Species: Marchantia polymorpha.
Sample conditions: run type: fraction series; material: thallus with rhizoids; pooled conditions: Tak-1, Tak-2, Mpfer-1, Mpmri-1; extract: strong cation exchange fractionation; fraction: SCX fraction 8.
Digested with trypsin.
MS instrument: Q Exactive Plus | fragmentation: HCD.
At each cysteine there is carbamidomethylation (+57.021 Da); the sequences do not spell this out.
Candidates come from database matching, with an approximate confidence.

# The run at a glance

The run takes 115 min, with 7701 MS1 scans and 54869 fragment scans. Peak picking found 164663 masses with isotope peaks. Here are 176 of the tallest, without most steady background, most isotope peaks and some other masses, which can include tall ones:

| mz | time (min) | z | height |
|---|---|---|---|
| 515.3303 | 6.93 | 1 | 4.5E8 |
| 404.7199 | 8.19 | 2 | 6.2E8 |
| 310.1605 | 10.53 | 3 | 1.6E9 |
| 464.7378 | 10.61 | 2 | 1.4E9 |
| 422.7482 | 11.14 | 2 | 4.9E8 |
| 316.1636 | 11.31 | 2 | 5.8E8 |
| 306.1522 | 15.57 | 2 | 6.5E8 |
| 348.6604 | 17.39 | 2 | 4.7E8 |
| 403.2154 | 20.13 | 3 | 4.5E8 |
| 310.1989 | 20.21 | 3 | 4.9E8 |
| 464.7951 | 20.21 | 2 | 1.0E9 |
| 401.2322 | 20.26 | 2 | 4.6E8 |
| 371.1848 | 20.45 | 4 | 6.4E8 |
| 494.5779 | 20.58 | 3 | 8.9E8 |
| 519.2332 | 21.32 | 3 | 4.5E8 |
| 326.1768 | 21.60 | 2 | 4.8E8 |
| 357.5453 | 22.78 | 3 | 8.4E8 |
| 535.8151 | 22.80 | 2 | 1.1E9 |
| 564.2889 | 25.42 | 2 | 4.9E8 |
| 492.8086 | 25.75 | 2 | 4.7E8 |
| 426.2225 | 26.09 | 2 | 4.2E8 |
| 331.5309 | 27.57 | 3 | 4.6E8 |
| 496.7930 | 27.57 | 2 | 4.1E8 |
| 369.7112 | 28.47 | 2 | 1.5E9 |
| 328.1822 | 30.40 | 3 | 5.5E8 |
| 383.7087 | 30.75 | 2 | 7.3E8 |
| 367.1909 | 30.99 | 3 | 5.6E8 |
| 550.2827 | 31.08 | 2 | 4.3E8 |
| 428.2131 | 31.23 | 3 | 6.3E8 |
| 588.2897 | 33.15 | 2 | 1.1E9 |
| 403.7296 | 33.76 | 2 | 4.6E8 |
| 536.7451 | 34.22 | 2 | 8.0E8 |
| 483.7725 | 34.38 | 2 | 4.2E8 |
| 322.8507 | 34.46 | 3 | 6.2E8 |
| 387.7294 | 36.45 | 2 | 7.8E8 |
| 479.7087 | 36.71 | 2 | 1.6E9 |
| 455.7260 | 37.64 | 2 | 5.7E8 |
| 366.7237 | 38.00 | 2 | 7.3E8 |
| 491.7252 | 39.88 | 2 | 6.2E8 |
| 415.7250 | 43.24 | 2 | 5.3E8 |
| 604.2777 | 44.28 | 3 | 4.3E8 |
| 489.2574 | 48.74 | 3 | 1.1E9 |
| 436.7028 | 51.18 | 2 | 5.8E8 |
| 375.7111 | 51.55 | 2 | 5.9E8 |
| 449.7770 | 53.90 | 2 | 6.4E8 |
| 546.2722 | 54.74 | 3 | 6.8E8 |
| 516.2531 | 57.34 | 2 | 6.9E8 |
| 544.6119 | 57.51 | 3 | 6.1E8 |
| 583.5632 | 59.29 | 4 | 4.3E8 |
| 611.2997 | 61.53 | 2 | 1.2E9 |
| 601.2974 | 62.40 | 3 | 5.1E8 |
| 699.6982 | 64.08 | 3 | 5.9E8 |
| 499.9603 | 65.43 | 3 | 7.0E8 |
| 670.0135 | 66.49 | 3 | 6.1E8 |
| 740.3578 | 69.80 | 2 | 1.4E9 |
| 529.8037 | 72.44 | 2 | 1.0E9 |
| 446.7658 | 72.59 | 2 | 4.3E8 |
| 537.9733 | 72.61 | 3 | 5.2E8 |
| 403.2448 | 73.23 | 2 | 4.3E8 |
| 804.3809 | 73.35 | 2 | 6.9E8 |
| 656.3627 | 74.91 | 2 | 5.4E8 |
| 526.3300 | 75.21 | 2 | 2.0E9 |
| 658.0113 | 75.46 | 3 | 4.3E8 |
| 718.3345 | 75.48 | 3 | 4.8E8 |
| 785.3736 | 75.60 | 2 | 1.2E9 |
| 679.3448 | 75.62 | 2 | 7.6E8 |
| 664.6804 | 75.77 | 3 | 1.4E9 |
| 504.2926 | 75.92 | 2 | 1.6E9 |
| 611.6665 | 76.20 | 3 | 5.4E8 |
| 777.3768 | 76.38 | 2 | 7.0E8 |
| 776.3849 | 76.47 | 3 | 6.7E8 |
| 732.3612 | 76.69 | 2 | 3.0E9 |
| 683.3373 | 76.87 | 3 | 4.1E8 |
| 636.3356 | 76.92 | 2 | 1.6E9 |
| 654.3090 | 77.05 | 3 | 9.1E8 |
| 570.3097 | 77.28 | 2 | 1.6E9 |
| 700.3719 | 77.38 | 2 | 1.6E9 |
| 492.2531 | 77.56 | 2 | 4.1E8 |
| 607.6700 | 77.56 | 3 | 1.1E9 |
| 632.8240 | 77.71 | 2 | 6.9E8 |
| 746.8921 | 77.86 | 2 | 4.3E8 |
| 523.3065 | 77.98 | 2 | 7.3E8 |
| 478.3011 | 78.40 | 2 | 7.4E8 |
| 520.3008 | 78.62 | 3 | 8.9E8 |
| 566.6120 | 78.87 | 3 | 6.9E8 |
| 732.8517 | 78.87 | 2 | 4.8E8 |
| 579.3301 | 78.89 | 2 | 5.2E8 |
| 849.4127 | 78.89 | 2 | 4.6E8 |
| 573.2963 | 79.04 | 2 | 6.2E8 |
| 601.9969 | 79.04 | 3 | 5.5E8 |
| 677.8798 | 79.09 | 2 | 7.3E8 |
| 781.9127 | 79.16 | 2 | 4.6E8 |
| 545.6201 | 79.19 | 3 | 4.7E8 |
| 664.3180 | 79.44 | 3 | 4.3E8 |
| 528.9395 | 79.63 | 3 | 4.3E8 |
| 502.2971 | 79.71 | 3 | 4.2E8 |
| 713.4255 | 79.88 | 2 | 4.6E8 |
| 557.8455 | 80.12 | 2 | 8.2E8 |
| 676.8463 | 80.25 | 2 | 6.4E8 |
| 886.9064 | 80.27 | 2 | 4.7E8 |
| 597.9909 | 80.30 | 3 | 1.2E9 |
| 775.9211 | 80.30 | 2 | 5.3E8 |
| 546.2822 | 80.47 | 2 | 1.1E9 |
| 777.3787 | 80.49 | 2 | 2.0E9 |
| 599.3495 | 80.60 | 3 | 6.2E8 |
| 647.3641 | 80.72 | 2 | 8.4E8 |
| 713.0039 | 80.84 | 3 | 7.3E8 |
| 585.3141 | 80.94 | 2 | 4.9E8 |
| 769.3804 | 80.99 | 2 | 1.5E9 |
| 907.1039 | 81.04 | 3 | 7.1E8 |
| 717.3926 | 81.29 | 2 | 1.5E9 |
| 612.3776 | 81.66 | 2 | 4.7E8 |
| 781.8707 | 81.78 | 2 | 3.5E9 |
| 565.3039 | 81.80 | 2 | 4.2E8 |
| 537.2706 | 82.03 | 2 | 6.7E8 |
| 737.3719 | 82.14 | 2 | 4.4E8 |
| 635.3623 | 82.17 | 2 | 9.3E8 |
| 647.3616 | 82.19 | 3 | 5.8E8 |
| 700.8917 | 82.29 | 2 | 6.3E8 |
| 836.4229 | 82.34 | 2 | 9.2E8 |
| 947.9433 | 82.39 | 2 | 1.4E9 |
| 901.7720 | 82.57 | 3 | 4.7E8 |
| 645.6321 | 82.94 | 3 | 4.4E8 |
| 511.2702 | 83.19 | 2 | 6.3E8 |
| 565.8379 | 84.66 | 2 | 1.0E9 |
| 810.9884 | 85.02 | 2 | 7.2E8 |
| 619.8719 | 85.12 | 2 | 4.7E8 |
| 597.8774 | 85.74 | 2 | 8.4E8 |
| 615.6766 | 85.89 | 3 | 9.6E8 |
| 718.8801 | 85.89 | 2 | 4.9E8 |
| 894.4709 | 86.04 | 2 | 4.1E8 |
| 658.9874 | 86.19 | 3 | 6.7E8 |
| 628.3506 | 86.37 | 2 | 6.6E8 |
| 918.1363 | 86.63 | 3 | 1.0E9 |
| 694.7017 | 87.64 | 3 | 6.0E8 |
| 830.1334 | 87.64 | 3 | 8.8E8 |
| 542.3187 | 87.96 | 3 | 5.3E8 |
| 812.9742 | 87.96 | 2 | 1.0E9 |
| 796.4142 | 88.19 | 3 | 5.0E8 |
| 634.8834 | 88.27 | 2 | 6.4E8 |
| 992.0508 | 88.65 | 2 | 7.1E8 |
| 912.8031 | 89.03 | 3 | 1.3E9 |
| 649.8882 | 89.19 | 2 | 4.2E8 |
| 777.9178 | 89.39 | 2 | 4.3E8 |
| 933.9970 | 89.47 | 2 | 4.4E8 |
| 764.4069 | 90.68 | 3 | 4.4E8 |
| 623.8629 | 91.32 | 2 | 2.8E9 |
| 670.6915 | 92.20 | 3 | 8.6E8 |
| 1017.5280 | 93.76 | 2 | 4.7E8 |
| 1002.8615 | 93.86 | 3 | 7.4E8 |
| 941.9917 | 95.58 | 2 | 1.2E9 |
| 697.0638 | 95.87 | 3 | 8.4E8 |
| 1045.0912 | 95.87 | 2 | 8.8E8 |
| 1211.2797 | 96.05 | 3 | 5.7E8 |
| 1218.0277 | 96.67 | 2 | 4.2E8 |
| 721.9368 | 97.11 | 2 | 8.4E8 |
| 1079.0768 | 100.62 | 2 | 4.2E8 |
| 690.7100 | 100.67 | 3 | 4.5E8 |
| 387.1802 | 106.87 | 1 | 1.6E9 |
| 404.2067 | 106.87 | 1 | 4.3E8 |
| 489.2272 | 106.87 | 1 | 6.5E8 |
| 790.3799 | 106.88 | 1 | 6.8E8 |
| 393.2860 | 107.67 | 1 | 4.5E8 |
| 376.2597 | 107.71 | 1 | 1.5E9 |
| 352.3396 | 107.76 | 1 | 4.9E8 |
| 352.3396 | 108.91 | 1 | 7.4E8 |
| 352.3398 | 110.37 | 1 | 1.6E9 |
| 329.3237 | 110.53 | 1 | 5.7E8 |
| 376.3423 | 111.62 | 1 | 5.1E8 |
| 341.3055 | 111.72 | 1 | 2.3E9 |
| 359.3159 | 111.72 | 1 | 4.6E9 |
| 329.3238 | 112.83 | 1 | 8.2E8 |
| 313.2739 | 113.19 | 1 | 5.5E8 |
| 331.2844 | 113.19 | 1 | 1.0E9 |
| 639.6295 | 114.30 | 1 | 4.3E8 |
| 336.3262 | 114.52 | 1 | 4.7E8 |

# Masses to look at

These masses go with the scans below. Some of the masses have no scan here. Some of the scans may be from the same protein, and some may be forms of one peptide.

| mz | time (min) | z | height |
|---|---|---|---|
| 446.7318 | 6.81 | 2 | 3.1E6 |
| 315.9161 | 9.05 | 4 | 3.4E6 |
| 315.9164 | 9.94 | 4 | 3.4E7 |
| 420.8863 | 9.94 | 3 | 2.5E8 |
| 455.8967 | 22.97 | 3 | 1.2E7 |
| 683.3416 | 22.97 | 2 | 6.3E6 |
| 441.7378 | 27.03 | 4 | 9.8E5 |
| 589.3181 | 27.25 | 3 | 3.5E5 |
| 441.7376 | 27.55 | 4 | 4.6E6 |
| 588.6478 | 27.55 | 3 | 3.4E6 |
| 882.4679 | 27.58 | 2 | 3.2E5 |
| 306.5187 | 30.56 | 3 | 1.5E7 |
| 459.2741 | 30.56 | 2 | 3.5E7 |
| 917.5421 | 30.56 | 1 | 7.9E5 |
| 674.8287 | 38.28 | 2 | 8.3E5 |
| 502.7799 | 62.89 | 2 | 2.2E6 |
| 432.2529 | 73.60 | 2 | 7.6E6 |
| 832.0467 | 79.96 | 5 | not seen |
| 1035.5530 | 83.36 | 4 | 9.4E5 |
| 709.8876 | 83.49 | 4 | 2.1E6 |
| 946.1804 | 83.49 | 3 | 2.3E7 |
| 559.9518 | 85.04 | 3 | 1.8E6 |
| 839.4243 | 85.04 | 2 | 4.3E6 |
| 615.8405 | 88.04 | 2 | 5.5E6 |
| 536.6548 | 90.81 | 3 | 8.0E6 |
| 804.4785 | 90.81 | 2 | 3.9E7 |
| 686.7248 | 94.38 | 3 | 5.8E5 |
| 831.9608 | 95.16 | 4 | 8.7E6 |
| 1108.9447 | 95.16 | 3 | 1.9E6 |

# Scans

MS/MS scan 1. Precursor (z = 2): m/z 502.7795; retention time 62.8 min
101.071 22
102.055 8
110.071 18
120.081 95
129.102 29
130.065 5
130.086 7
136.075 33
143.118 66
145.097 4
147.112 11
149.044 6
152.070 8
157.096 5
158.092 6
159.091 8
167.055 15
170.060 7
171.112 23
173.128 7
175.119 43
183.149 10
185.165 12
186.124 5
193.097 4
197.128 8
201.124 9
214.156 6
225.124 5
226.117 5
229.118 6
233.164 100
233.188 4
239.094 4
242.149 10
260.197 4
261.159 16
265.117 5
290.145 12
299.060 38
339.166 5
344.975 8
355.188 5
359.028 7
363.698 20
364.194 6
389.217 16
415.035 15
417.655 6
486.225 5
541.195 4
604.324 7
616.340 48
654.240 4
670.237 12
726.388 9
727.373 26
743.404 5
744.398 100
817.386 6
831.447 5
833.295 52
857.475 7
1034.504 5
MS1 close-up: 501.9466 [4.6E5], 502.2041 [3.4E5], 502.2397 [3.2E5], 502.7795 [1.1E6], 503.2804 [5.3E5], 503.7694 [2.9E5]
Leading candidate: FIQLNVDR
ID confidence: 99%
Source protein: Uncharacterized protein (AXG93_1406s1290, A0A176W0E4)
Annotation:
Imm-Q 101.071
Imm-F 120.081
y1-NH3 158.092
y1 175.119
IQ-CO internal 214.156
a2 233.164
IQ internal 242.149
b2 261.159
y2 290.145
y6-H2O^2+ 363.698
b3 389.217
y4-NH3 486.225
b5 616.340
y6-H2O 726.388
y6-NH3 727.373
y6 744.398
y7 857.475

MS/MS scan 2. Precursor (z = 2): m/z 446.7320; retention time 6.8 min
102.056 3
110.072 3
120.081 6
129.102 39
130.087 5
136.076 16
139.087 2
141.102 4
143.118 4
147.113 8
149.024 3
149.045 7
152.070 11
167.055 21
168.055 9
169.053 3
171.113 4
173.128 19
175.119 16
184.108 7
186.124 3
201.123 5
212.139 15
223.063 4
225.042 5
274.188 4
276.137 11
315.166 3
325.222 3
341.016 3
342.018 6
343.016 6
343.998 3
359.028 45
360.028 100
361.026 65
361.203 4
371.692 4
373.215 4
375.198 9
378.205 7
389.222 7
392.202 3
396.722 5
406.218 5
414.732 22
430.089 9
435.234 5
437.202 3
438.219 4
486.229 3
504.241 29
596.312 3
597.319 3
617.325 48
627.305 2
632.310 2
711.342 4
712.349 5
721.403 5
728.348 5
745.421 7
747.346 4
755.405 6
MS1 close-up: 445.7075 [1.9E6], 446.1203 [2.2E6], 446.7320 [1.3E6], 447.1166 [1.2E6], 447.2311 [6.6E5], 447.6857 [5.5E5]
Leading candidate: M(+15.99)KIEAER
ID confidence: 80%
Other possibilities: something else (confidence 20%)
Source protein: NAD(P)-binding domain-containing protein (AXG93_1712s1040, A0A176W156), if the peptide is right
Annotation:
Imm-E 102.056
y1 175.119
b2-CH4SO 212.139
b2 276.137
b3-CH4SO 325.222
y6^2+ 373.215
y3 375.198
b3 389.222
precursor-CH4SO^2+ 414.732
precursor-NH3^2+ 438.219
y4-H2O 486.229
y4 504.241
y5 617.325
y6 745.421

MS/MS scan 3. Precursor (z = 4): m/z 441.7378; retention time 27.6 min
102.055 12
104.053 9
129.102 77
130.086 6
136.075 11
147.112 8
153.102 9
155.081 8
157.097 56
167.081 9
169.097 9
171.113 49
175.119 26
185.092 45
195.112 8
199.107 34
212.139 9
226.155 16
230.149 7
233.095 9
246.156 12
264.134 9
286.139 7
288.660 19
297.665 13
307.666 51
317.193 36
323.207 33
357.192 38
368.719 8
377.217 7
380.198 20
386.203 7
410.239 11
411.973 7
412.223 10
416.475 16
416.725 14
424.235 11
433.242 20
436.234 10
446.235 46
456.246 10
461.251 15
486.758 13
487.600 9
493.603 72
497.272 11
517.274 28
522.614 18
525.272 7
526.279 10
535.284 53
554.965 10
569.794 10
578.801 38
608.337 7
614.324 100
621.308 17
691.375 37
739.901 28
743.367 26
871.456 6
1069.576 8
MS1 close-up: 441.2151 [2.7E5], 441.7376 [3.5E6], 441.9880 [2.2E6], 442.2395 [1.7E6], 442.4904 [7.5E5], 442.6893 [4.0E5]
Leading candidate: TPSPPKSPTKEPAEAAR
ID confidence: 99%
Source protein: NAD(P)-binding domain-containing protein (AXG93_1712s1040, A0A176W156)
Annotation:
Imm-E 102.055
PS-CO internal 157.097
PS-H2O internal 167.081
PA internal 169.097
a2 171.113
y1 175.119
PS internal 185.092
PP internal 195.112
b2 199.107
TK-H2O internal 212.139
PK internal 226.155
TK internal 230.149
y2 246.156
b3 286.139
y6^2+ 307.666
y3 317.193
PPK internal 323.207
y10^3+ 357.192
y11^3+ 386.203
SPPK internal 410.239
y16^4+ 416.475
y16^4+ iso1 416.725
y8^2+ 436.234
y4 446.235
PTKE internal 456.246
y13^3+ 461.251
y9^2+ 486.758
y14^3+ 493.603
y5 517.274
y15^3+ 522.614
y10-H2O^2+ 526.279
y10^2+ 535.284
y16^3+ 554.965
y11-H2O^2+ 569.794
y11^2+ 578.801
b6 608.337
y6 614.324
y13^2+ 691.375
y14^2+ 739.901
y7 743.367
y8 871.456

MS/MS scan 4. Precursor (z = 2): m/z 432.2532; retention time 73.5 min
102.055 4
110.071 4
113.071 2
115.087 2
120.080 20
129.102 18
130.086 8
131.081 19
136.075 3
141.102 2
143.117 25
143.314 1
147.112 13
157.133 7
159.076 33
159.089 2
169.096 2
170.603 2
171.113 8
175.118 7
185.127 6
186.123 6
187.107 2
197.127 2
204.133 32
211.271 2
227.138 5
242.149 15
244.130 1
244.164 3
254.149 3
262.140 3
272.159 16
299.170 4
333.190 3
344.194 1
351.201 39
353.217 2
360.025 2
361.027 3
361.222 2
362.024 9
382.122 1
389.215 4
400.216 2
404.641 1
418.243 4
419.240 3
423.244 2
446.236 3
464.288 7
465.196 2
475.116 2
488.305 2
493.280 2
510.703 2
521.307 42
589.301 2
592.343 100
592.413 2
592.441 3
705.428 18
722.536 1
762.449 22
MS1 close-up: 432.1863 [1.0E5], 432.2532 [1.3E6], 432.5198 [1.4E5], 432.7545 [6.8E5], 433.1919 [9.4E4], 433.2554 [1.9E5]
Leading candidate: TGIAGLFGK
ID confidence: 99%
Source protein: indole-3-glycerol-phosphate synthase (Mp_3g00950, A0AAF6AW30)
Annotation:
Imm-F 120.080
y1-H2O 129.102
y1-NH3 130.086
a2 131.081
GI-CO internal 143.117
y1 147.112
IA-CO internal 157.133
b2 159.076
GI internal 171.113
IA internal 185.127
y2-H2O 186.123
y2-NH3 187.107
y2 204.133
GIA internal 242.149
a3 244.164
b3-H2O 254.149
b3 272.159
GIAG internal 299.170
y3-H2O 333.190
y3 351.201
y7^2+ 353.217
AGLF internal 389.215
b5 400.216
precursor-H2O^2+ 423.244
y4 464.288
y5 521.307
y6 592.343
y7 705.428
y8 762.449

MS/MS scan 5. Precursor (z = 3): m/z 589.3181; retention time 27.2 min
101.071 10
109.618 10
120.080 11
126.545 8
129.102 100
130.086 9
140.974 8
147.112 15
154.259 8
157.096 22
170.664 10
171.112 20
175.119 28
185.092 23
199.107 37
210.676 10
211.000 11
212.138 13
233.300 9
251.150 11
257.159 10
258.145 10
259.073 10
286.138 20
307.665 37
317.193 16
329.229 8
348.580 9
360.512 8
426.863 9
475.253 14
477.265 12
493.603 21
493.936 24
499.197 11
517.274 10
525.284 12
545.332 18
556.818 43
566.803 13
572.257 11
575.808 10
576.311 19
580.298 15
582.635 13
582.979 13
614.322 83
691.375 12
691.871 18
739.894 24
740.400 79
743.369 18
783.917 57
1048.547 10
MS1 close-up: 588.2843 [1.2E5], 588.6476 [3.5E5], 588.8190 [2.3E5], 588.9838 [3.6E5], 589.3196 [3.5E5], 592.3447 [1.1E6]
Leading candidate: TPSPPKSPTKEPAEAAR picked at isotope +2
ID confidence: 99%
Source protein: NAD(P)-binding domain-containing protein (AXG93_1712s1040, A0A176W156)
Annotation:
a2 171.112
y1 175.119
b2 199.107
a3 258.145
b3 286.138
y6^2+ 307.665
y3 317.193
y14^3+ 493.603
y14^3+ iso1 493.936
y5 517.274
b11-H2O^2+ 566.803
b11^2+ 575.808
b11^2+ iso1 576.311
precursor-NH3^3+ 582.979
y6 614.322
y13^2+ 691.375
y13^2+ iso1 691.871
y14^2+ 739.894
y14^2+ iso1 740.400
y7 743.369

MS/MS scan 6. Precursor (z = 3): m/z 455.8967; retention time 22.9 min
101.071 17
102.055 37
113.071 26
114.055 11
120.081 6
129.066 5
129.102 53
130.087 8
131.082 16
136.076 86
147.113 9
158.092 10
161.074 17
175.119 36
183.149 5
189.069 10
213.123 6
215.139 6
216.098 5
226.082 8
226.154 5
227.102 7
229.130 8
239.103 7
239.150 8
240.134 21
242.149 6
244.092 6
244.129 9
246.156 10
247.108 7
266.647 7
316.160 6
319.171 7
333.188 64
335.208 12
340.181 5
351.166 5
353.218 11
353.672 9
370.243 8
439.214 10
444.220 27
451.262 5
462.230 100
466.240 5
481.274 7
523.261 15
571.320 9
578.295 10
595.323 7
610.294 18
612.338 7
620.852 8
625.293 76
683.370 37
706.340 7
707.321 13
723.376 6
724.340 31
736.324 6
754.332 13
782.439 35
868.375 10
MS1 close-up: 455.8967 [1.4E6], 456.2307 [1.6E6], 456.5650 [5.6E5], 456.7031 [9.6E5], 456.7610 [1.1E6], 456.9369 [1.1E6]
Leading candidate: QKLQNEYESAR
ID confidence: 99%
Source protein: NAD(P)-binding domain-containing protein (AXG93_1712s1040, A0A176W156)
Annotation:
a1 101.071
Imm-E 102.055
b2-H2O^2+ 120.081
Imm-Y 136.076
y1-NH3 158.092
y1 175.119
NE-CO internal 216.098
NE-H2O internal 226.082
y2-NH3 229.130
b2-H2O 239.150
b2-NH3 240.134
LQ internal 242.149
NE internal 244.092
y2 246.156
y3-NH3 316.160
y3 333.188
b3-NH3 353.218
b3 370.243
y4-H2O 444.220
y4 462.230
b4-NH3 481.274
b5-NH3 595.323
b5 612.338
y5 625.293
b6-H2O 723.376
y6-H2O 736.324
y6 754.332
y7 868.375
Looks chimeric with: GMNSGFSGR (2+, m/z 456.70): b2 189.069, y3 319.171, y4 466.240, y5 523.261, y6 610.294, y7 724.340

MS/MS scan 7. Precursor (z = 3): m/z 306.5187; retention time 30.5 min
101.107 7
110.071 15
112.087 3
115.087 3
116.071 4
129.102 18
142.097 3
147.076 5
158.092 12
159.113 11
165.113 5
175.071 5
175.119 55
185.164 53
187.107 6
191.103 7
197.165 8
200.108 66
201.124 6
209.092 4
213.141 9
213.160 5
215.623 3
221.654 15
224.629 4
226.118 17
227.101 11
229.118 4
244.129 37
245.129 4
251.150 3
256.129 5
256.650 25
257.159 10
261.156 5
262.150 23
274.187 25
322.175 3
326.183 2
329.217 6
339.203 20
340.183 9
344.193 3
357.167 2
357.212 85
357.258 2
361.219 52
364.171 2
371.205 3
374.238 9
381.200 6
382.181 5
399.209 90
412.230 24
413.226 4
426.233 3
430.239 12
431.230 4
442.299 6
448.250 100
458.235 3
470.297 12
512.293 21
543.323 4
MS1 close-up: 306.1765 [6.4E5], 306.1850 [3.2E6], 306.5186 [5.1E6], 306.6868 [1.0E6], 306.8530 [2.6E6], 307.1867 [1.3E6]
Leading candidate: KDIISSVR
ID confidence: 99%
Source protein: NAD(P)-binding domain-containing protein (AXG93_1712s1040, A0A176W156)
Annotation:
a1 101.107
Imm-R-NH3 112.087
SS-CO internal 147.076
y1-NH3 158.092
SV-CO internal 159.113
SS internal 175.071
y1 175.119
SV internal 187.107
IS internal 201.124
y4-H2O^2+ 215.623
y4^2+ 224.629
b2-H2O 226.118
b2-NH3 227.101
DI internal 229.118
b2 244.129
y2-NH3 257.159
y2 274.187
a3 329.217
b3-H2O 339.203
b3-NH3 340.183
y3-NH3 344.193
b3 357.212
y3 361.219
y4-H2O 430.239
a4 442.299
y4 448.250
b4 470.297
y5-H2O 543.323

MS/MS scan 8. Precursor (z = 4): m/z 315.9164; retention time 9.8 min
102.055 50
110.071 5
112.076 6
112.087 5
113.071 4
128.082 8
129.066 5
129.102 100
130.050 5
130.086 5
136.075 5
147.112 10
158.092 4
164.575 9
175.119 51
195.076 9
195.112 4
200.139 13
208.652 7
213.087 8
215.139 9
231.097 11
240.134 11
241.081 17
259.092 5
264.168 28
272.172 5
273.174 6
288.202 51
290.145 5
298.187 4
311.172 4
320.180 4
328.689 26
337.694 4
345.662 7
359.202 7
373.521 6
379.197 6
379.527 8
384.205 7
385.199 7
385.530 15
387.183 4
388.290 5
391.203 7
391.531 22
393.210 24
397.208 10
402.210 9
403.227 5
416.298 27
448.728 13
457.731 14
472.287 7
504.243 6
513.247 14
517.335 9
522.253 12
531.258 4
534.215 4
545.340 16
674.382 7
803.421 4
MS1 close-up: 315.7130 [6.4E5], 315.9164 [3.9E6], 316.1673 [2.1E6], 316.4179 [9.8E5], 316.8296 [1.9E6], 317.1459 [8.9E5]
Leading candidate: AKEEEEEKIR
ID confidence: 50%
Other possibilities: AKEEEEEKLR (confidence 50%)
Mass alone cannot separate the I and L versions.
Source protein: NAD(P)-binding domain-containing protein (AXG93_1712s1040, A0A176W156)
Annotation under the best match:
Imm-E 102.055
Imm-R-NH3 112.087
y1-NH3 158.092
y1 175.119
b2 200.139
y3^2+ 208.652
EE-CO internal 231.097
EE-H2O internal 241.081
EE internal 259.092
y4-H2O^2+ 264.168
y4^2+ 273.174
y2 288.202
b3-H2O 311.172
y5-H2O^2+ 328.689
y5^2+ 337.694
y6-H2O^2+ 393.210
y9^3+ 397.208
y3 416.298
y7-H2O^2+ 457.731
y8-H2O^2+ 522.253
y8^2+ 531.258
y4 545.340
y5 674.382
y6 803.421

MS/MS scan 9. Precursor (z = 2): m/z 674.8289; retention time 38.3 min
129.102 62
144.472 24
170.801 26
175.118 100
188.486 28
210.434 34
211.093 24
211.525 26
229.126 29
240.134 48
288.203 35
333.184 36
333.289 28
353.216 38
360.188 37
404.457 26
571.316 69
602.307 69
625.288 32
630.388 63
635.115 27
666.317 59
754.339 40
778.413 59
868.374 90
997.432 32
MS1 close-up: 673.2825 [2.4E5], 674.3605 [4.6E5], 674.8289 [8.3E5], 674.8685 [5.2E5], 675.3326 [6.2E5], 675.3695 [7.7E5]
Against scan 6, the neutral mass is about 17.03 Da lighter. Shared peaks include that scan's y1, y3, y5, y6 and y7. Shifted by that mass: that scan's b3 to 353.216.
Leading candidate: (-17.03)-QKLQNEYESAR
ID confidence: 99%
Source protein: NAD(P)-binding domain-containing protein (AXG93_1712s1040, A0A176W156)
Annotation:
y1 175.118
y2-NH3 229.126
b2 240.134
y3 333.184
b3 353.216
y5 625.288
precursor-NH3^2+ 666.317
y6 754.339
y7 868.374

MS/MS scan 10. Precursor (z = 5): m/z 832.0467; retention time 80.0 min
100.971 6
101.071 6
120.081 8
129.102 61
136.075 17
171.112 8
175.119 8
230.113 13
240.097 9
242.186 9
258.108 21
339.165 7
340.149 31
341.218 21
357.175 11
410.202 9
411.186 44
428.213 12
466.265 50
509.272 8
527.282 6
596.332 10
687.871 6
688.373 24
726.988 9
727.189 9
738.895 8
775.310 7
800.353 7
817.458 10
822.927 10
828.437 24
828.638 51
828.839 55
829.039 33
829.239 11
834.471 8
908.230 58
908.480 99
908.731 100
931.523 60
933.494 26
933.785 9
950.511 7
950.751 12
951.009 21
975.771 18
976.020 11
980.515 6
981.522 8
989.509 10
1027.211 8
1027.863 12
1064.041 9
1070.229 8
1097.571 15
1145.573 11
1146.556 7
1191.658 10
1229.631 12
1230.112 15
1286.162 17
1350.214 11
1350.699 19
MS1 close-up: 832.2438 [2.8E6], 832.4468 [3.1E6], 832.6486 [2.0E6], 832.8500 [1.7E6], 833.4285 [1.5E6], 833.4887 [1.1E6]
Leading candidate: QEVAVPETTEELTRPSRPLSPYTAYPALKPPTPPTPPK
ID confidence: 60%
Other possibilities: something else (confidence 40%)
Source protein: NAD(P)-binding domain-containing protein (AXG93_1712s1040, A0A176W156), if the peptide is right
Annotation:
a1 101.071
y1-H2O 129.102
Imm-Y 136.075
y3^2+ 171.112
a2 230.113
b2-H2O 240.097
b2 258.108
b3-H2O 339.165
b3-NH3 340.149
y3 341.218
b3 357.175
b4-H2O 410.202
b4-NH3 411.186
b4 428.213
y9^2+ 466.265
b5-H2O 509.272
b5 527.282
precursor-H2O^5+ 828.437
precursor-NH3^5+ 828.638
precursor-NH3^5+ iso1 828.839
precursor-NH3^5+ iso2 829.039
precursor-NH3^5+ iso3 829.239
y8 834.471
y9 931.523

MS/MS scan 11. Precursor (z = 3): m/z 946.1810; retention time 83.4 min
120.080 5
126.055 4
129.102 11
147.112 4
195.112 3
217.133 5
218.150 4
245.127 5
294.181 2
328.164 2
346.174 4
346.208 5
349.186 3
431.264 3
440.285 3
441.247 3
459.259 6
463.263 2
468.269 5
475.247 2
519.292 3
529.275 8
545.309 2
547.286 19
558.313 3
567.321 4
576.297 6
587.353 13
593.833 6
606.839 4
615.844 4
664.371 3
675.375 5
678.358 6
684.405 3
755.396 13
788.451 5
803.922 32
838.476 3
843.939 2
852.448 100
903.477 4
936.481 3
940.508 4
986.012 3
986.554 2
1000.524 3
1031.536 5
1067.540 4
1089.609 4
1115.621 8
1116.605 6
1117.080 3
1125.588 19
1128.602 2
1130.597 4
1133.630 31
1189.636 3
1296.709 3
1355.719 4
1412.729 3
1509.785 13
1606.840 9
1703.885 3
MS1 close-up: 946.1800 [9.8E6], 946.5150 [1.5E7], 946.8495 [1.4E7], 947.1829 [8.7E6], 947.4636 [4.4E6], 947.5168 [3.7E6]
Leading candidate: FPTLKPPGPPTPPPGPQVQDLVTEGAAK
ID confidence: 99%
Source protein: NAD(P)-binding domain-containing protein (AXG93_1712s1040, A0A176W156)
Annotation:
Imm-F 120.080
y1-H2O 129.102
y1 147.112
PP internal 195.112
a2 217.133
y2 218.150
b2 245.127
b5^2+ 294.181
b3-H2O 328.164
b3 346.174
y4 346.208
PPGP internal 349.186
a4 431.264
PTLK internal 440.285
b4-H2O 441.247
b4 459.259
b9^2+ 468.269
y5 475.247
PPGPPT internal 547.286
b11-H2O^2+ 558.313
b11^2+ 567.321
y6 576.297
b5 587.353
b12-H2O^2+ 606.839
b12^2+ 615.844
b13^2+ 664.371
y13^2+ 678.358
b6 684.405
y15^2+ 755.396
y8 788.451
y16^2+ 803.922
b8 838.476
y17-NH3^2+ 843.939
y17^2+ 852.448
y9 903.477
precursor-NH3^3+ 940.508
y10 1031.536
b11-H2O 1115.621
b11-NH3 1116.605
y23-NH3^2+ 1117.080
y23^2+ 1125.588
y11 1130.597
b11 1133.630
y24^2+ 1189.636
y26^2+ 1296.709
y13 1355.719
y14 1412.729
y15 1509.785
y16 1606.840
y17 1703.885

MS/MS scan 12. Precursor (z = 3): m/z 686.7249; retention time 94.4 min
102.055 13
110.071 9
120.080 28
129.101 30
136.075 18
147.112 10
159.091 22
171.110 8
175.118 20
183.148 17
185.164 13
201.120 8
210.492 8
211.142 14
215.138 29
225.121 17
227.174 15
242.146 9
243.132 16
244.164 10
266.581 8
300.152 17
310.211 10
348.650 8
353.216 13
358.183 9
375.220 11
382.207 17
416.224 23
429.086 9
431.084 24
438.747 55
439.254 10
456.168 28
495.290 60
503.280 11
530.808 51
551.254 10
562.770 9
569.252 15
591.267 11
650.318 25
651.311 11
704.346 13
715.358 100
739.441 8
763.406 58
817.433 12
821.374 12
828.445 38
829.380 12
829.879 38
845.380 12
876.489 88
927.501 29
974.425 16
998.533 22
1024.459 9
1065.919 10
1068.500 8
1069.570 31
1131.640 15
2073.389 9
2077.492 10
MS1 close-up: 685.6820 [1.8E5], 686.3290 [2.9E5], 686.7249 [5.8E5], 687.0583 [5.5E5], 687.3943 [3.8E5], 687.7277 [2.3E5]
Leading candidate: VHGADAVLLIAAVLPDQDLK
ID confidence: 99%
Source protein: indole-3-glycerol-phosphate synthase (Mp_3g00950, A0AAF6AW30)
Annotation:
Imm-H 110.071
y1-H2O 129.101
y1 147.112
AV internal 171.110
LP-CO internal 183.148
LP internal 211.142
LL internal 227.174
AAV internal 242.146
VLP internal 310.211
y6^2+ 358.183
y3 375.220
b8^2+ 382.207
b9^2+ 438.747
PDQD internal 456.168
b10^2+ 495.290
y4 503.280
b11^2+ 530.808
b6 551.254
PDQDL internal 569.252
b7 650.318
y6 715.358
b8 763.406
y7 828.445
b9 876.489
y8 927.501
y9 998.533
y10 1069.570
b12 1131.640

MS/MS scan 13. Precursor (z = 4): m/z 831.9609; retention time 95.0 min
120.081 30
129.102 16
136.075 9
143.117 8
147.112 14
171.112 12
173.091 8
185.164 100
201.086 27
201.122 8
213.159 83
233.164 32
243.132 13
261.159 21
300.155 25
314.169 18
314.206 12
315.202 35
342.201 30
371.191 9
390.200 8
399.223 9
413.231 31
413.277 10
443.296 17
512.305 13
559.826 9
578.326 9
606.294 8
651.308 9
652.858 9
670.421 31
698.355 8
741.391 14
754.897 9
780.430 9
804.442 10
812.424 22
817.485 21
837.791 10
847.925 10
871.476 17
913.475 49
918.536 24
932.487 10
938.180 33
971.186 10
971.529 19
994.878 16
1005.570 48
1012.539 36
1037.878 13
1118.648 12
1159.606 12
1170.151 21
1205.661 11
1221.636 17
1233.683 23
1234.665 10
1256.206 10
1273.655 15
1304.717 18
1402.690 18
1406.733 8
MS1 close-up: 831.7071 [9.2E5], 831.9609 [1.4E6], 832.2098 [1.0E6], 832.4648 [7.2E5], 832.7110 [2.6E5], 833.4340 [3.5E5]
Leading candidate: VLEAVAETTAPLRPTEDLLADISTFGAVKPAK picked at isotope +1
ID confidence: 99%
Source protein: NAD(P)-binding domain-containing protein (AXG93_1712s1040, A0A176W156)
Annotation:
Imm-F 120.081
y1-H2O 129.102
AV-CO internal 143.117
y1 147.112
AV internal 171.112
TA internal 173.091
a2 185.164
EA internal 201.086
y2-NH3 201.122
b2 213.159
LE internal 243.132
EAV internal 300.155
LEA internal 314.169
a3 314.206
y3 315.202
b3 342.201
EAVA internal 371.191
b4 413.231
y4 443.296
b5 512.305
y11^2+ 559.826
y13^2+ 652.858
y7 670.421
y22^3+ 780.430
y8 817.485
y24^3+ 837.791
y25^3+ 871.476
y9 918.536
y27^3+ 938.180
y28^3+ 971.186
y29^3+ 994.878
y10 1005.570
y30^3+ 1037.878
y11 1118.648
y22^2+ 1170.151
y23^2+ 1205.661
y12 1233.683
y24^2+ 1256.206
y13 1304.717
y27^2+ 1406.733

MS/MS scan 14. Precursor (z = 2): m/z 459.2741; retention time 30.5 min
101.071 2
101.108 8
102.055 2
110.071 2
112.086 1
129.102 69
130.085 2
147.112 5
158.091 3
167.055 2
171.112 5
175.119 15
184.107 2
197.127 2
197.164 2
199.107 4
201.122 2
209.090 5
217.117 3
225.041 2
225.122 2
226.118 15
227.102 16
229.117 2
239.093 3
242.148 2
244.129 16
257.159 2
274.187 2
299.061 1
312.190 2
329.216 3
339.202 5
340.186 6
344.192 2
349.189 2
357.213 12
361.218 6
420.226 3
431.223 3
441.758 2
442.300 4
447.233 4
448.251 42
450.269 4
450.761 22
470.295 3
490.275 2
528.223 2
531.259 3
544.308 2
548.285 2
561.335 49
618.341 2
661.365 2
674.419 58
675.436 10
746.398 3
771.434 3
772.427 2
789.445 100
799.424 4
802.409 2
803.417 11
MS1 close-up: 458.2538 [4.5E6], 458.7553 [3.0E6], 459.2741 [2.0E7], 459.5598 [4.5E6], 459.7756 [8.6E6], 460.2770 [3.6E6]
The same neutral mass as scan 7, in a different charge state and at about the same time. The peaks in common include that scan's b2, b3, b4, y1, y2, y3 and y4.
Leading candidate: KDIISSVR
ID confidence: 99%
Source protein: NAD(P)-binding domain-containing protein (AXG93_1712s1040, A0A176W156)
Annotation:
a1 101.108
Imm-R-NH3 112.086
y1-NH3 158.091
y1 175.119
IS internal 201.122
b2-H2O 226.118
b2-NH3 227.102
DI internal 229.117
b2 244.129
y2-NH3 257.159
y2 274.187
a3 329.216
b3-H2O 339.202
b3-NH3 340.186
y3-NH3 344.192
b3 357.213
y3 361.218
y4-NH3 431.223
a4 442.300
y4 448.251
precursor-H2O^2+ 450.269
precursor-NH3^2+ 450.761
b4 470.295
y5-NH3 544.308
y5 561.335
y6 674.419
y7-H2O 771.434
y7 789.445

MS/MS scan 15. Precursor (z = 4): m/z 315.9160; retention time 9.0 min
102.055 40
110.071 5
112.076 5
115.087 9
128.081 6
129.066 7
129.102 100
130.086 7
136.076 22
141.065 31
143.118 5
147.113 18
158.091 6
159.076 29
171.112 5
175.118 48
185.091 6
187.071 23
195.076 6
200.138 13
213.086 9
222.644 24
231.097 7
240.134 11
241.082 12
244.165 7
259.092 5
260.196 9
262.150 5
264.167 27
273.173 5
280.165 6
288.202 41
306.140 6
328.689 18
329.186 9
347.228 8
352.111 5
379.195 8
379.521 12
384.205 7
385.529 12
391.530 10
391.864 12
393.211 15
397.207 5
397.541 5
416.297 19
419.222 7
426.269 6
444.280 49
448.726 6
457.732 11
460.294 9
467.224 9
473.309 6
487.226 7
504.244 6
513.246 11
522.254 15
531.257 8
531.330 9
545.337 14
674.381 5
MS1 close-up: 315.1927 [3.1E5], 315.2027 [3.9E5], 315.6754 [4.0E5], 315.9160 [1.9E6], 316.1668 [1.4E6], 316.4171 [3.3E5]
Leading candidate: AKEEEEEKIR
ID confidence: 50%
Other possibilities: AKEEEEEKLR (confidence 50%)
Mass alone cannot separate the I and L versions.
Source protein: NAD(P)-binding domain-containing protein (AXG93_1712s1040, A0A176W156)
Annotation under the best match:
Imm-E 102.055
y1-NH3 158.091
y1 175.118
b2 200.138
y4-H2O^2+ 264.167
y4^2+ 273.173
y2 288.202
y5-H2O^2+ 328.689
y6-H2O^2+ 393.211
y9^3+ 397.207
y9^3+ iso1 397.541
y3 416.297
y7-H2O^2+ 457.732
b8^2+ 487.226
y8-H2O^2+ 522.254
y8^2+ 531.257
y4 545.337
y5 674.381

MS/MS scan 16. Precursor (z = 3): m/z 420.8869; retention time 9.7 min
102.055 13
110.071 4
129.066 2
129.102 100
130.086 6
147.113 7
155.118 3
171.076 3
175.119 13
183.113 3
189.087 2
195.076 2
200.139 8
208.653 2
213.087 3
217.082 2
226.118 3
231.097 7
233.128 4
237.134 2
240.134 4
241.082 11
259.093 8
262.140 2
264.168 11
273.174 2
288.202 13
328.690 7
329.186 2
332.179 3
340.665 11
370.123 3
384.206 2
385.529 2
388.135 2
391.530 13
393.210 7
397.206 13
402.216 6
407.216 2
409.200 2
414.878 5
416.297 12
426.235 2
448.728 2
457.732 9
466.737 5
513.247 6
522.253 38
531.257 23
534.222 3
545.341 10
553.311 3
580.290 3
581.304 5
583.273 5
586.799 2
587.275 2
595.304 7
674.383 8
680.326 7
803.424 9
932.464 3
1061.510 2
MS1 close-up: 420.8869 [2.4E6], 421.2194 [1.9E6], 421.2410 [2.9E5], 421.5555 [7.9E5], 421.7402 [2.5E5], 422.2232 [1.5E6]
Leading candidate: AKEEEEEKIR
ID confidence: 50%
Other possibilities: AKEEEEEKLR (confidence 50%)
Mass alone cannot separate the I and L versions.
Source protein: NAD(P)-binding domain-containing protein (AXG93_1712s1040, A0A176W156)
Annotation under the best match:
Imm-E 102.055
y1 175.119
b2-NH3 183.113
b2 200.139
y3^2+ 208.653
EE-CO internal 231.097
EE-H2O internal 241.082
EE internal 259.093
y4-H2O^2+ 264.168
y4^2+ 273.174
y2 288.202
y5-H2O^2+ 328.690
b3 329.186
EEE-H2O internal 370.123
EEE internal 388.135
y6-H2O^2+ 393.210
y9^3+ 397.206
y6^2+ 402.216
precursor-H2O^3+ 414.878
y3 416.297
y7-H2O^2+ 457.732
y7^2+ 466.737
y8-H2O^2+ 522.253
y8^2+ 531.257
y4 545.341
y9-NH3^2+ 586.799
y9^2+ 595.304
y5 674.383
y6 803.424
y7 932.464
y8 1061.510

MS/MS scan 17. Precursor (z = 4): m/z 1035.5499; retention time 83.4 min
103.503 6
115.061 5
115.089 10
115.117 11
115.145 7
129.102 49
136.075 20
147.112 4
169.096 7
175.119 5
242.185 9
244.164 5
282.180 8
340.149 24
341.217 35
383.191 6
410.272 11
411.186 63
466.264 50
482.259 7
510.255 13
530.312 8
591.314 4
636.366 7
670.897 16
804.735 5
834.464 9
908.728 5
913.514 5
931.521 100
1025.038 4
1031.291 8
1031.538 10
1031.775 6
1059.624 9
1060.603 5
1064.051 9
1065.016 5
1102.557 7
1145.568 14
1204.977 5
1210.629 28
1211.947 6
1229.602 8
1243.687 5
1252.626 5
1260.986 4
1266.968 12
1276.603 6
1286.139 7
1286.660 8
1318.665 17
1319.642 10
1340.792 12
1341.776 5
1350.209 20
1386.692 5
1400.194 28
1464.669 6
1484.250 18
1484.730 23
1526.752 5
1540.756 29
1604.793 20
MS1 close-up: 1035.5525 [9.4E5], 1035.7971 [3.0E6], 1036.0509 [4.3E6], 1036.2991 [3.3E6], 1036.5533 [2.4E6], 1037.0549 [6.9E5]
Leading candidate: (-17.03)-QEVAVPETTEELTRPSRPLSPYTAYPALKPPTPPTPPK
ID confidence: 90%
Source protein: NAD(P)-binding domain-containing protein (AXG93_1712s1040, A0A176W156)
Annotation:
y1-H2O 129.102
Imm-Y 136.075
y1 147.112
PA internal 169.096
LK internal 242.185
y2 244.164
PAL internal 282.180
b3 340.149
y3 341.217
a4 383.191
PALK internal 410.272
b4 411.186
y9^2+ 466.264
a5 482.259
b5 510.255
y10^2+ 530.312
PPTPPT internal 591.314
y6 636.366
y13^2+ 670.897
y8 834.464
y9-H2O 913.514
y9 931.521
precursor-NH3^4+ 1031.291
precursor-NH3^4+ iso1 1031.538
y10 1059.624
b20^2+ 1102.557
y33^3+ 1210.629
y34^3+ 1243.687
b35^3+ 1266.968
b24^2+ 1318.665
y13 1340.792
b25^2+ 1400.194
b27^2+ 1484.250
b28^2+ 1540.756

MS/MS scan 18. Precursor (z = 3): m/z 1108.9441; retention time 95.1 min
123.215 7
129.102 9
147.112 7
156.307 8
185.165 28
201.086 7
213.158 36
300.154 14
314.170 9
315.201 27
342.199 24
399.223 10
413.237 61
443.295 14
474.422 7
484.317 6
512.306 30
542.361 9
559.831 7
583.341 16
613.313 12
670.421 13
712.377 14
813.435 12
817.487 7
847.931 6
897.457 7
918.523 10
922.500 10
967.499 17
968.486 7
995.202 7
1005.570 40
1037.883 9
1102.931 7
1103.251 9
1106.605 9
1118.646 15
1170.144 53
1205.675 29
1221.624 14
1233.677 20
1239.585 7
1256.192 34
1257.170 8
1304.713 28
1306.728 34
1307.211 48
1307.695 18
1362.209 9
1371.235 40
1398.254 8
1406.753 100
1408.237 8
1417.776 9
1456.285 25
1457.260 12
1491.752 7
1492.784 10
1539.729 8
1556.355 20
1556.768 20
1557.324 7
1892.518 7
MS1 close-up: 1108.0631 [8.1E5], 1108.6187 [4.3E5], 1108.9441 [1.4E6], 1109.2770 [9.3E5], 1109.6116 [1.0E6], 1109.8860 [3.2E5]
Leading candidate: VLEAVAETTAPLRPTEDLLADISTFGAVKPAK picked at isotope +1
ID confidence: 99%
Source protein: NAD(P)-binding domain-containing protein (AXG93_1712s1040, A0A176W156)
Annotation:
y1-H2O 129.102
y1 147.112
a2 185.165
EA internal 201.086
b2 213.158
EAV internal 300.154
LEA internal 314.170
y3 315.201
b3 342.199
b4 413.237
y4 443.295
b5 512.306
y5 542.361
y11^2+ 559.831
b6 583.341
y7 670.421
b7 712.377
b8 813.435
y8 817.487
b17^2+ 897.457
y9 918.523
b10-H2O 967.499
y10 1005.570
y30^3+ 1037.883
precursor-NH3^3+ 1102.931
y11 1118.646
y22^2+ 1170.144
y23^2+ 1205.675
y12 1233.677
y24^2+ 1256.192
y13 1304.713
y25^2+ 1306.728
y26-H2O^2+ 1362.209
y26^2+ 1371.235
y27-NH3^2+ 1398.254
y27^2+ 1406.753
y14 1417.776
y28^2+ 1456.285

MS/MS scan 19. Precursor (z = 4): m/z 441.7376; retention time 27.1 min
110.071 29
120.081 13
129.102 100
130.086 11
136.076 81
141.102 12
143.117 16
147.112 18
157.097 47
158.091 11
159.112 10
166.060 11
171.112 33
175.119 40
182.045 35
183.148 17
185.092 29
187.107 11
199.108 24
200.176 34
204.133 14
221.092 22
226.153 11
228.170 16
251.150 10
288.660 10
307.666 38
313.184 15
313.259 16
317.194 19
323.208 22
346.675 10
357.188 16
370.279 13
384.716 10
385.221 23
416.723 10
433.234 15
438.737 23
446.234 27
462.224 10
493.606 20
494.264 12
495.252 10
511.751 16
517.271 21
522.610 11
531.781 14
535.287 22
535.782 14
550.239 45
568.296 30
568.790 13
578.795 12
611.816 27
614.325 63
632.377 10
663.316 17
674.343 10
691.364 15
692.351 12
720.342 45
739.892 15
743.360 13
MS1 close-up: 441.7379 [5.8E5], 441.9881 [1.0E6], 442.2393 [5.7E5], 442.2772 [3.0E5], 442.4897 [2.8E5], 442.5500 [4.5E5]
Same precursor as scan 3. The peaks in common include that scan's y7, y10^2+, y10^3+, y11^2+, y13^2+, y14^2+, y14^3+ and y15^3+.
Leading candidate: TPSPPKSPTKEPAEAAR
ID confidence: 99%
Source protein: NAD(P)-binding domain-containing protein (AXG93_1712s1040, A0A176W156)
Annotation:
y1-NH3 158.091
a2 171.112
y1 175.119
b2 199.108
y6^2+ 307.666
PKS internal 313.184
y3 317.194
PPK internal 323.208
y10^3+ 357.188
y4 446.234
y14^3+ 493.606
y5 517.271
y15^3+ 522.610
y10^2+ 535.287
y11^2+ 578.795
y6 614.325
y13^2+ 691.364
y14^2+ 739.892
y7 743.360

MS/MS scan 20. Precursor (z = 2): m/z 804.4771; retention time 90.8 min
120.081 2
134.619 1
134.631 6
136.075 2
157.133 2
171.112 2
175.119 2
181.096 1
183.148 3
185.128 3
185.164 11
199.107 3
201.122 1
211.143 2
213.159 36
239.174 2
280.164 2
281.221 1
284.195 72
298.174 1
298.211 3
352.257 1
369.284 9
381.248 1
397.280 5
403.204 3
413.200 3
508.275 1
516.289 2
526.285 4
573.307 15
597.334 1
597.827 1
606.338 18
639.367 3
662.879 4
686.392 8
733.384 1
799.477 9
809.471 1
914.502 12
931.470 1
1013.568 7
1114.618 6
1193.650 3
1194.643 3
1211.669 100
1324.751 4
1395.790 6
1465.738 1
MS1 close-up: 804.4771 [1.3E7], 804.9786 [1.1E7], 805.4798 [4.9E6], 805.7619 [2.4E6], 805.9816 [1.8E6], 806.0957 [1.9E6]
Leading candidate: VLALPTVDLIGINNR
ID confidence: 99%
Source protein: indole-3-glycerol-phosphate synthase (Mp_3g00950, A0AAF6AW30)
Annotation:
LA-CO internal 157.133
IG internal 171.112
y1 175.119
PT-H2O internal 181.096
LP-CO internal 183.148
LA internal 185.128
a2 185.164
PT internal 199.107
TV internal 201.122
LP internal 211.143
b2 213.159
PTV-H2O internal 280.164
b3 284.195
PTV internal 298.174
LAL internal 298.211
a4 369.284
b4 397.280
y3 403.204
PTVD internal 413.200
y4 516.289
PTVDL internal 526.285
y5 573.307
y11-H2O^2+ 597.334
y11-NH3^2+ 597.827
y11^2+ 606.338
PTVDLI internal 639.367
y12^2+ 662.879
y6 686.392
y7 799.477
b8 809.471
y8 914.502
y9 1013.568
y10 1114.618
y11-H2O 1193.650
y11-NH3 1194.643
y11 1211.669
y12 1324.751
y13 1395.790

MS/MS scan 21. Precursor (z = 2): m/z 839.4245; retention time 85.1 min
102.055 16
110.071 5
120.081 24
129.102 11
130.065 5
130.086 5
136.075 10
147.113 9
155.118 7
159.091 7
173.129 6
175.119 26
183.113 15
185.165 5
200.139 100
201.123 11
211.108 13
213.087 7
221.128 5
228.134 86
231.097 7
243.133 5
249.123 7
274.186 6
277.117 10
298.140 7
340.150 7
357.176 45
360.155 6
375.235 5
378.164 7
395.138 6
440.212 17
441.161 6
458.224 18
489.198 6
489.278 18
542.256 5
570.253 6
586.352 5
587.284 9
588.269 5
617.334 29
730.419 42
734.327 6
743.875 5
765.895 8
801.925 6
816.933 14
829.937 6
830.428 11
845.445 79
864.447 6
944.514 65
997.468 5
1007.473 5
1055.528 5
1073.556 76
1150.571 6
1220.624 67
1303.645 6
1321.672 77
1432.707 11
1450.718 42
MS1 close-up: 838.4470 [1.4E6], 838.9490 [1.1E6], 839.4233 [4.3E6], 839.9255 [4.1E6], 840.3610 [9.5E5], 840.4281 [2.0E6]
Leading candidate: NLETFEVDIQNTVR
ID confidence: 99%
Source protein: indole-3-glycerol-phosphate synthase (Mp_3g00950, A0AAF6AW30)
Annotation:
Imm-E 102.055
Imm-F 120.081
TV-CO internal 173.129
y1 175.119
TV-H2O internal 183.113
a2 200.139
TV internal 201.123
b2-NH3 211.108
ET-H2O internal 213.087
TF-CO internal 221.128
b2 228.134
ET internal 231.097
LE internal 243.133
TF internal 249.123
y2 274.186
FE internal 277.117
b3-NH3 340.150
b3 357.176
ETF-H2O internal 360.155
y3 375.235
ETF internal 378.164
b4-H2O 440.212
b4 458.224
y4 489.278
b5-H2O 587.284
b5-NH3 588.269
y5 617.334
y6 730.419
b6 734.327
y7 845.445
y8 944.514
y9 1073.556
y10 1220.624
y11 1321.672
y12-H2O 1432.707
y12 1450.718

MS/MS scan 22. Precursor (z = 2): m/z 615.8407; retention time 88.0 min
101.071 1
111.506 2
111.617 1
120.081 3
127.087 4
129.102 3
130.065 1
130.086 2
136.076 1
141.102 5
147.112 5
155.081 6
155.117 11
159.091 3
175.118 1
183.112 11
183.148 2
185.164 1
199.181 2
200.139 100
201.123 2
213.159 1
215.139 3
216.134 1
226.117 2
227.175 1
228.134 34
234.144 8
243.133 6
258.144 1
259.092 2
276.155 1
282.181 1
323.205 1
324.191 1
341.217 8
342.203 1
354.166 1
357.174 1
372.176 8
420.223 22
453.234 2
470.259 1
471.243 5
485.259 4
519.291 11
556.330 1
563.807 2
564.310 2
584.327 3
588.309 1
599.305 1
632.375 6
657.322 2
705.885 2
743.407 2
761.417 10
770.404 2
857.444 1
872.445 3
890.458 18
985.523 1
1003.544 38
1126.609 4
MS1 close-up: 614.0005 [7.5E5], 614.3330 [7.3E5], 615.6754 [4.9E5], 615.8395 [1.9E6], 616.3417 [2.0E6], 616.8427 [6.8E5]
Leading candidate: NILEEIVWSK
ID confidence: 99%
Source protein: indole-3-glycerol-phosphate synthase (Mp_3g00950, A0AAF6AW30)
Annotation:
y1-H2O 129.102
y1-NH3 130.086
y1 147.112
Imm-W 159.091
IV-CO internal 185.164
IL-CO internal 199.181
a2 200.139
IV internal 213.159
LE-CO internal 215.139
y2-H2O 216.134
IL internal 227.175
b2 228.134
y2 234.144
LE internal 243.133
EE internal 259.092
b3-H2O 323.205
b3-NH3 324.191
b3 341.217
EIV internal 342.203
LEE-H2O internal 354.166
LEE internal 372.176
y3 420.223
b4-NH3 453.234
b4 470.259
EEIV internal 471.243
ILEE internal 485.259
y4 519.291
b5 599.305
y5 632.375
y6-H2O 743.407
y6 761.417
y7-H2O 872.445
y7 890.458
y8-H2O 985.523
y8 1003.544

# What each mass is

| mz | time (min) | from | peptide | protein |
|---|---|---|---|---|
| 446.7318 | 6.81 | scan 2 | M(+15.99)KIEAER (uncertain) | NAD(P)-binding domain-containing protein (A0A176W156), if the peptide is right |
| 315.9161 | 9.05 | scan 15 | AKEEEEEKIR (I or L uncertain) | NAD(P)-binding domain-containing protein (A0A176W156) |
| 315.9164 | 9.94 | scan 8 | AKEEEEEKIR (I or L uncertain) | NAD(P)-binding domain-containing protein (A0A176W156) |
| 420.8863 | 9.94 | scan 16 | AKEEEEEKIR (I or L uncertain) | NAD(P)-binding domain-containing protein (A0A176W156) |
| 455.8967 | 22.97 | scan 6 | QKLQNEYESAR | NAD(P)-binding domain-containing protein (A0A176W156) |
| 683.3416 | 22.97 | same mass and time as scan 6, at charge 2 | QKLQNEYESAR | NAD(P)-binding domain-containing protein (A0A176W156) |
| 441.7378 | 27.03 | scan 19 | TPSPPKSPTKEPAEAAR | NAD(P)-binding domain-containing protein (A0A176W156) |
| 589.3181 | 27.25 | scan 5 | TPSPPKSPTKEPAEAAR picked at isotope +2 | NAD(P)-binding domain-containing protein (A0A176W156) |
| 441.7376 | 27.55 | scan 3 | TPSPPKSPTKEPAEAAR | NAD(P)-binding domain-containing protein (A0A176W156) |
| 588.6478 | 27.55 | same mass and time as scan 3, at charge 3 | TPSPPKSPTKEPAEAAR | NAD(P)-binding domain-containing protein (A0A176W156) |
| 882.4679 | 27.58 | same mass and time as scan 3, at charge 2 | TPSPPKSPTKEPAEAAR | NAD(P)-binding domain-containing protein (A0A176W156) |
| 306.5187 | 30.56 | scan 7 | KDIISSVR | NAD(P)-binding domain-containing protein (A0A176W156) |
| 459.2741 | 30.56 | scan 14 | KDIISSVR | NAD(P)-binding domain-containing protein (A0A176W156) |
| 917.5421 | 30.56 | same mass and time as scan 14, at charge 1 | KDIISSVR | NAD(P)-binding domain-containing protein (A0A176W156) |
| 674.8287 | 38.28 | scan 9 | (-17.03)-QKLQNEYESAR | NAD(P)-binding domain-containing protein (A0A176W156) |
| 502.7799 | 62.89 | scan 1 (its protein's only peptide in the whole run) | FIQLNVDR | Uncharacterized protein (A0A176W0E4) (rests on one peptide) |
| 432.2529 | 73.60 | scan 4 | TGIAGLFGK | indole-3-glycerol-phosphate synthase (A0AAF6AW30) |
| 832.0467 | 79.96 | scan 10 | QEVAVPETTEELTRPSRPLSPYTAYPALKPPTPPTPPK (uncertain) | NAD(P)-binding domain-containing protein (A0A176W156), if the peptide is right |
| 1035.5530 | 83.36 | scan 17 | (-17.03)-QEVAVPETTEELTRPSRPLSPYTAYPALKPPTPPTPPK | NAD(P)-binding domain-containing protein (A0A176W156) |
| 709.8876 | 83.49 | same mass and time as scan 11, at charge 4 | FPTLKPPGPPTPPPGPQVQDLVTEGAAK | NAD(P)-binding domain-containing protein (A0A176W156) |
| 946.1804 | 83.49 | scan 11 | FPTLKPPGPPTPPPGPQVQDLVTEGAAK | NAD(P)-binding domain-containing protein (A0A176W156) |
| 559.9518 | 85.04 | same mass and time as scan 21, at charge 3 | NLETFEVDIQNTVR | indole-3-glycerol-phosphate synthase (A0AAF6AW30) |
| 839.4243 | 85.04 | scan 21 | NLETFEVDIQNTVR | indole-3-glycerol-phosphate synthase (A0AAF6AW30) |
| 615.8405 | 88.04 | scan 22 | NILEEIVWSK | indole-3-glycerol-phosphate synthase (A0AAF6AW30) |
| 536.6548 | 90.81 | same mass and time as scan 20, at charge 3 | VLALPTVDLIGINNR | indole-3-glycerol-phosphate synthase (A0AAF6AW30) |
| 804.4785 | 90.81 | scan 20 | VLALPTVDLIGINNR | indole-3-glycerol-phosphate synthase (A0AAF6AW30) |
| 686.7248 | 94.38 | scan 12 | VHGADAVLLIAAVLPDQDLK | indole-3-glycerol-phosphate synthase (A0AAF6AW30) |
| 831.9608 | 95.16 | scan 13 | VLEAVAETTAPLRPTEDLLADISTFGAVKPAK picked at isotope +1 | NAD(P)-binding domain-containing protein (A0A176W156) |
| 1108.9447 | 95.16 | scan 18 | VLEAVAETTAPLRPTEDLLADISTFGAVKPAK picked at isotope +1 | NAD(P)-binding domain-containing protein (A0A176W156) |

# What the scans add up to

- Scans 3, 5, 6, 7, 8, 9, 11, 13, 14, 15, 16, 17, 18 and 19: 7 peptides of NAD(P)-binding domain-containing protein (AXG93_1712s1040, A0A176W156). These scans cover residues 418-449, 490-500, 564-571, 668-677, 868-895, 974-1011 and 1157-1173 of its 1213 residues. Scans 2 and 10 may belong here too.
- Scans 4, 12, 20, 21 and 22: 5 peptides of indole-3-glycerol-phosphate synthase (Mp_3g00950, A0AAF6AW30). These scans cover residues 143-152, 277-296, 322-350 and 404-412 of its 427 residues.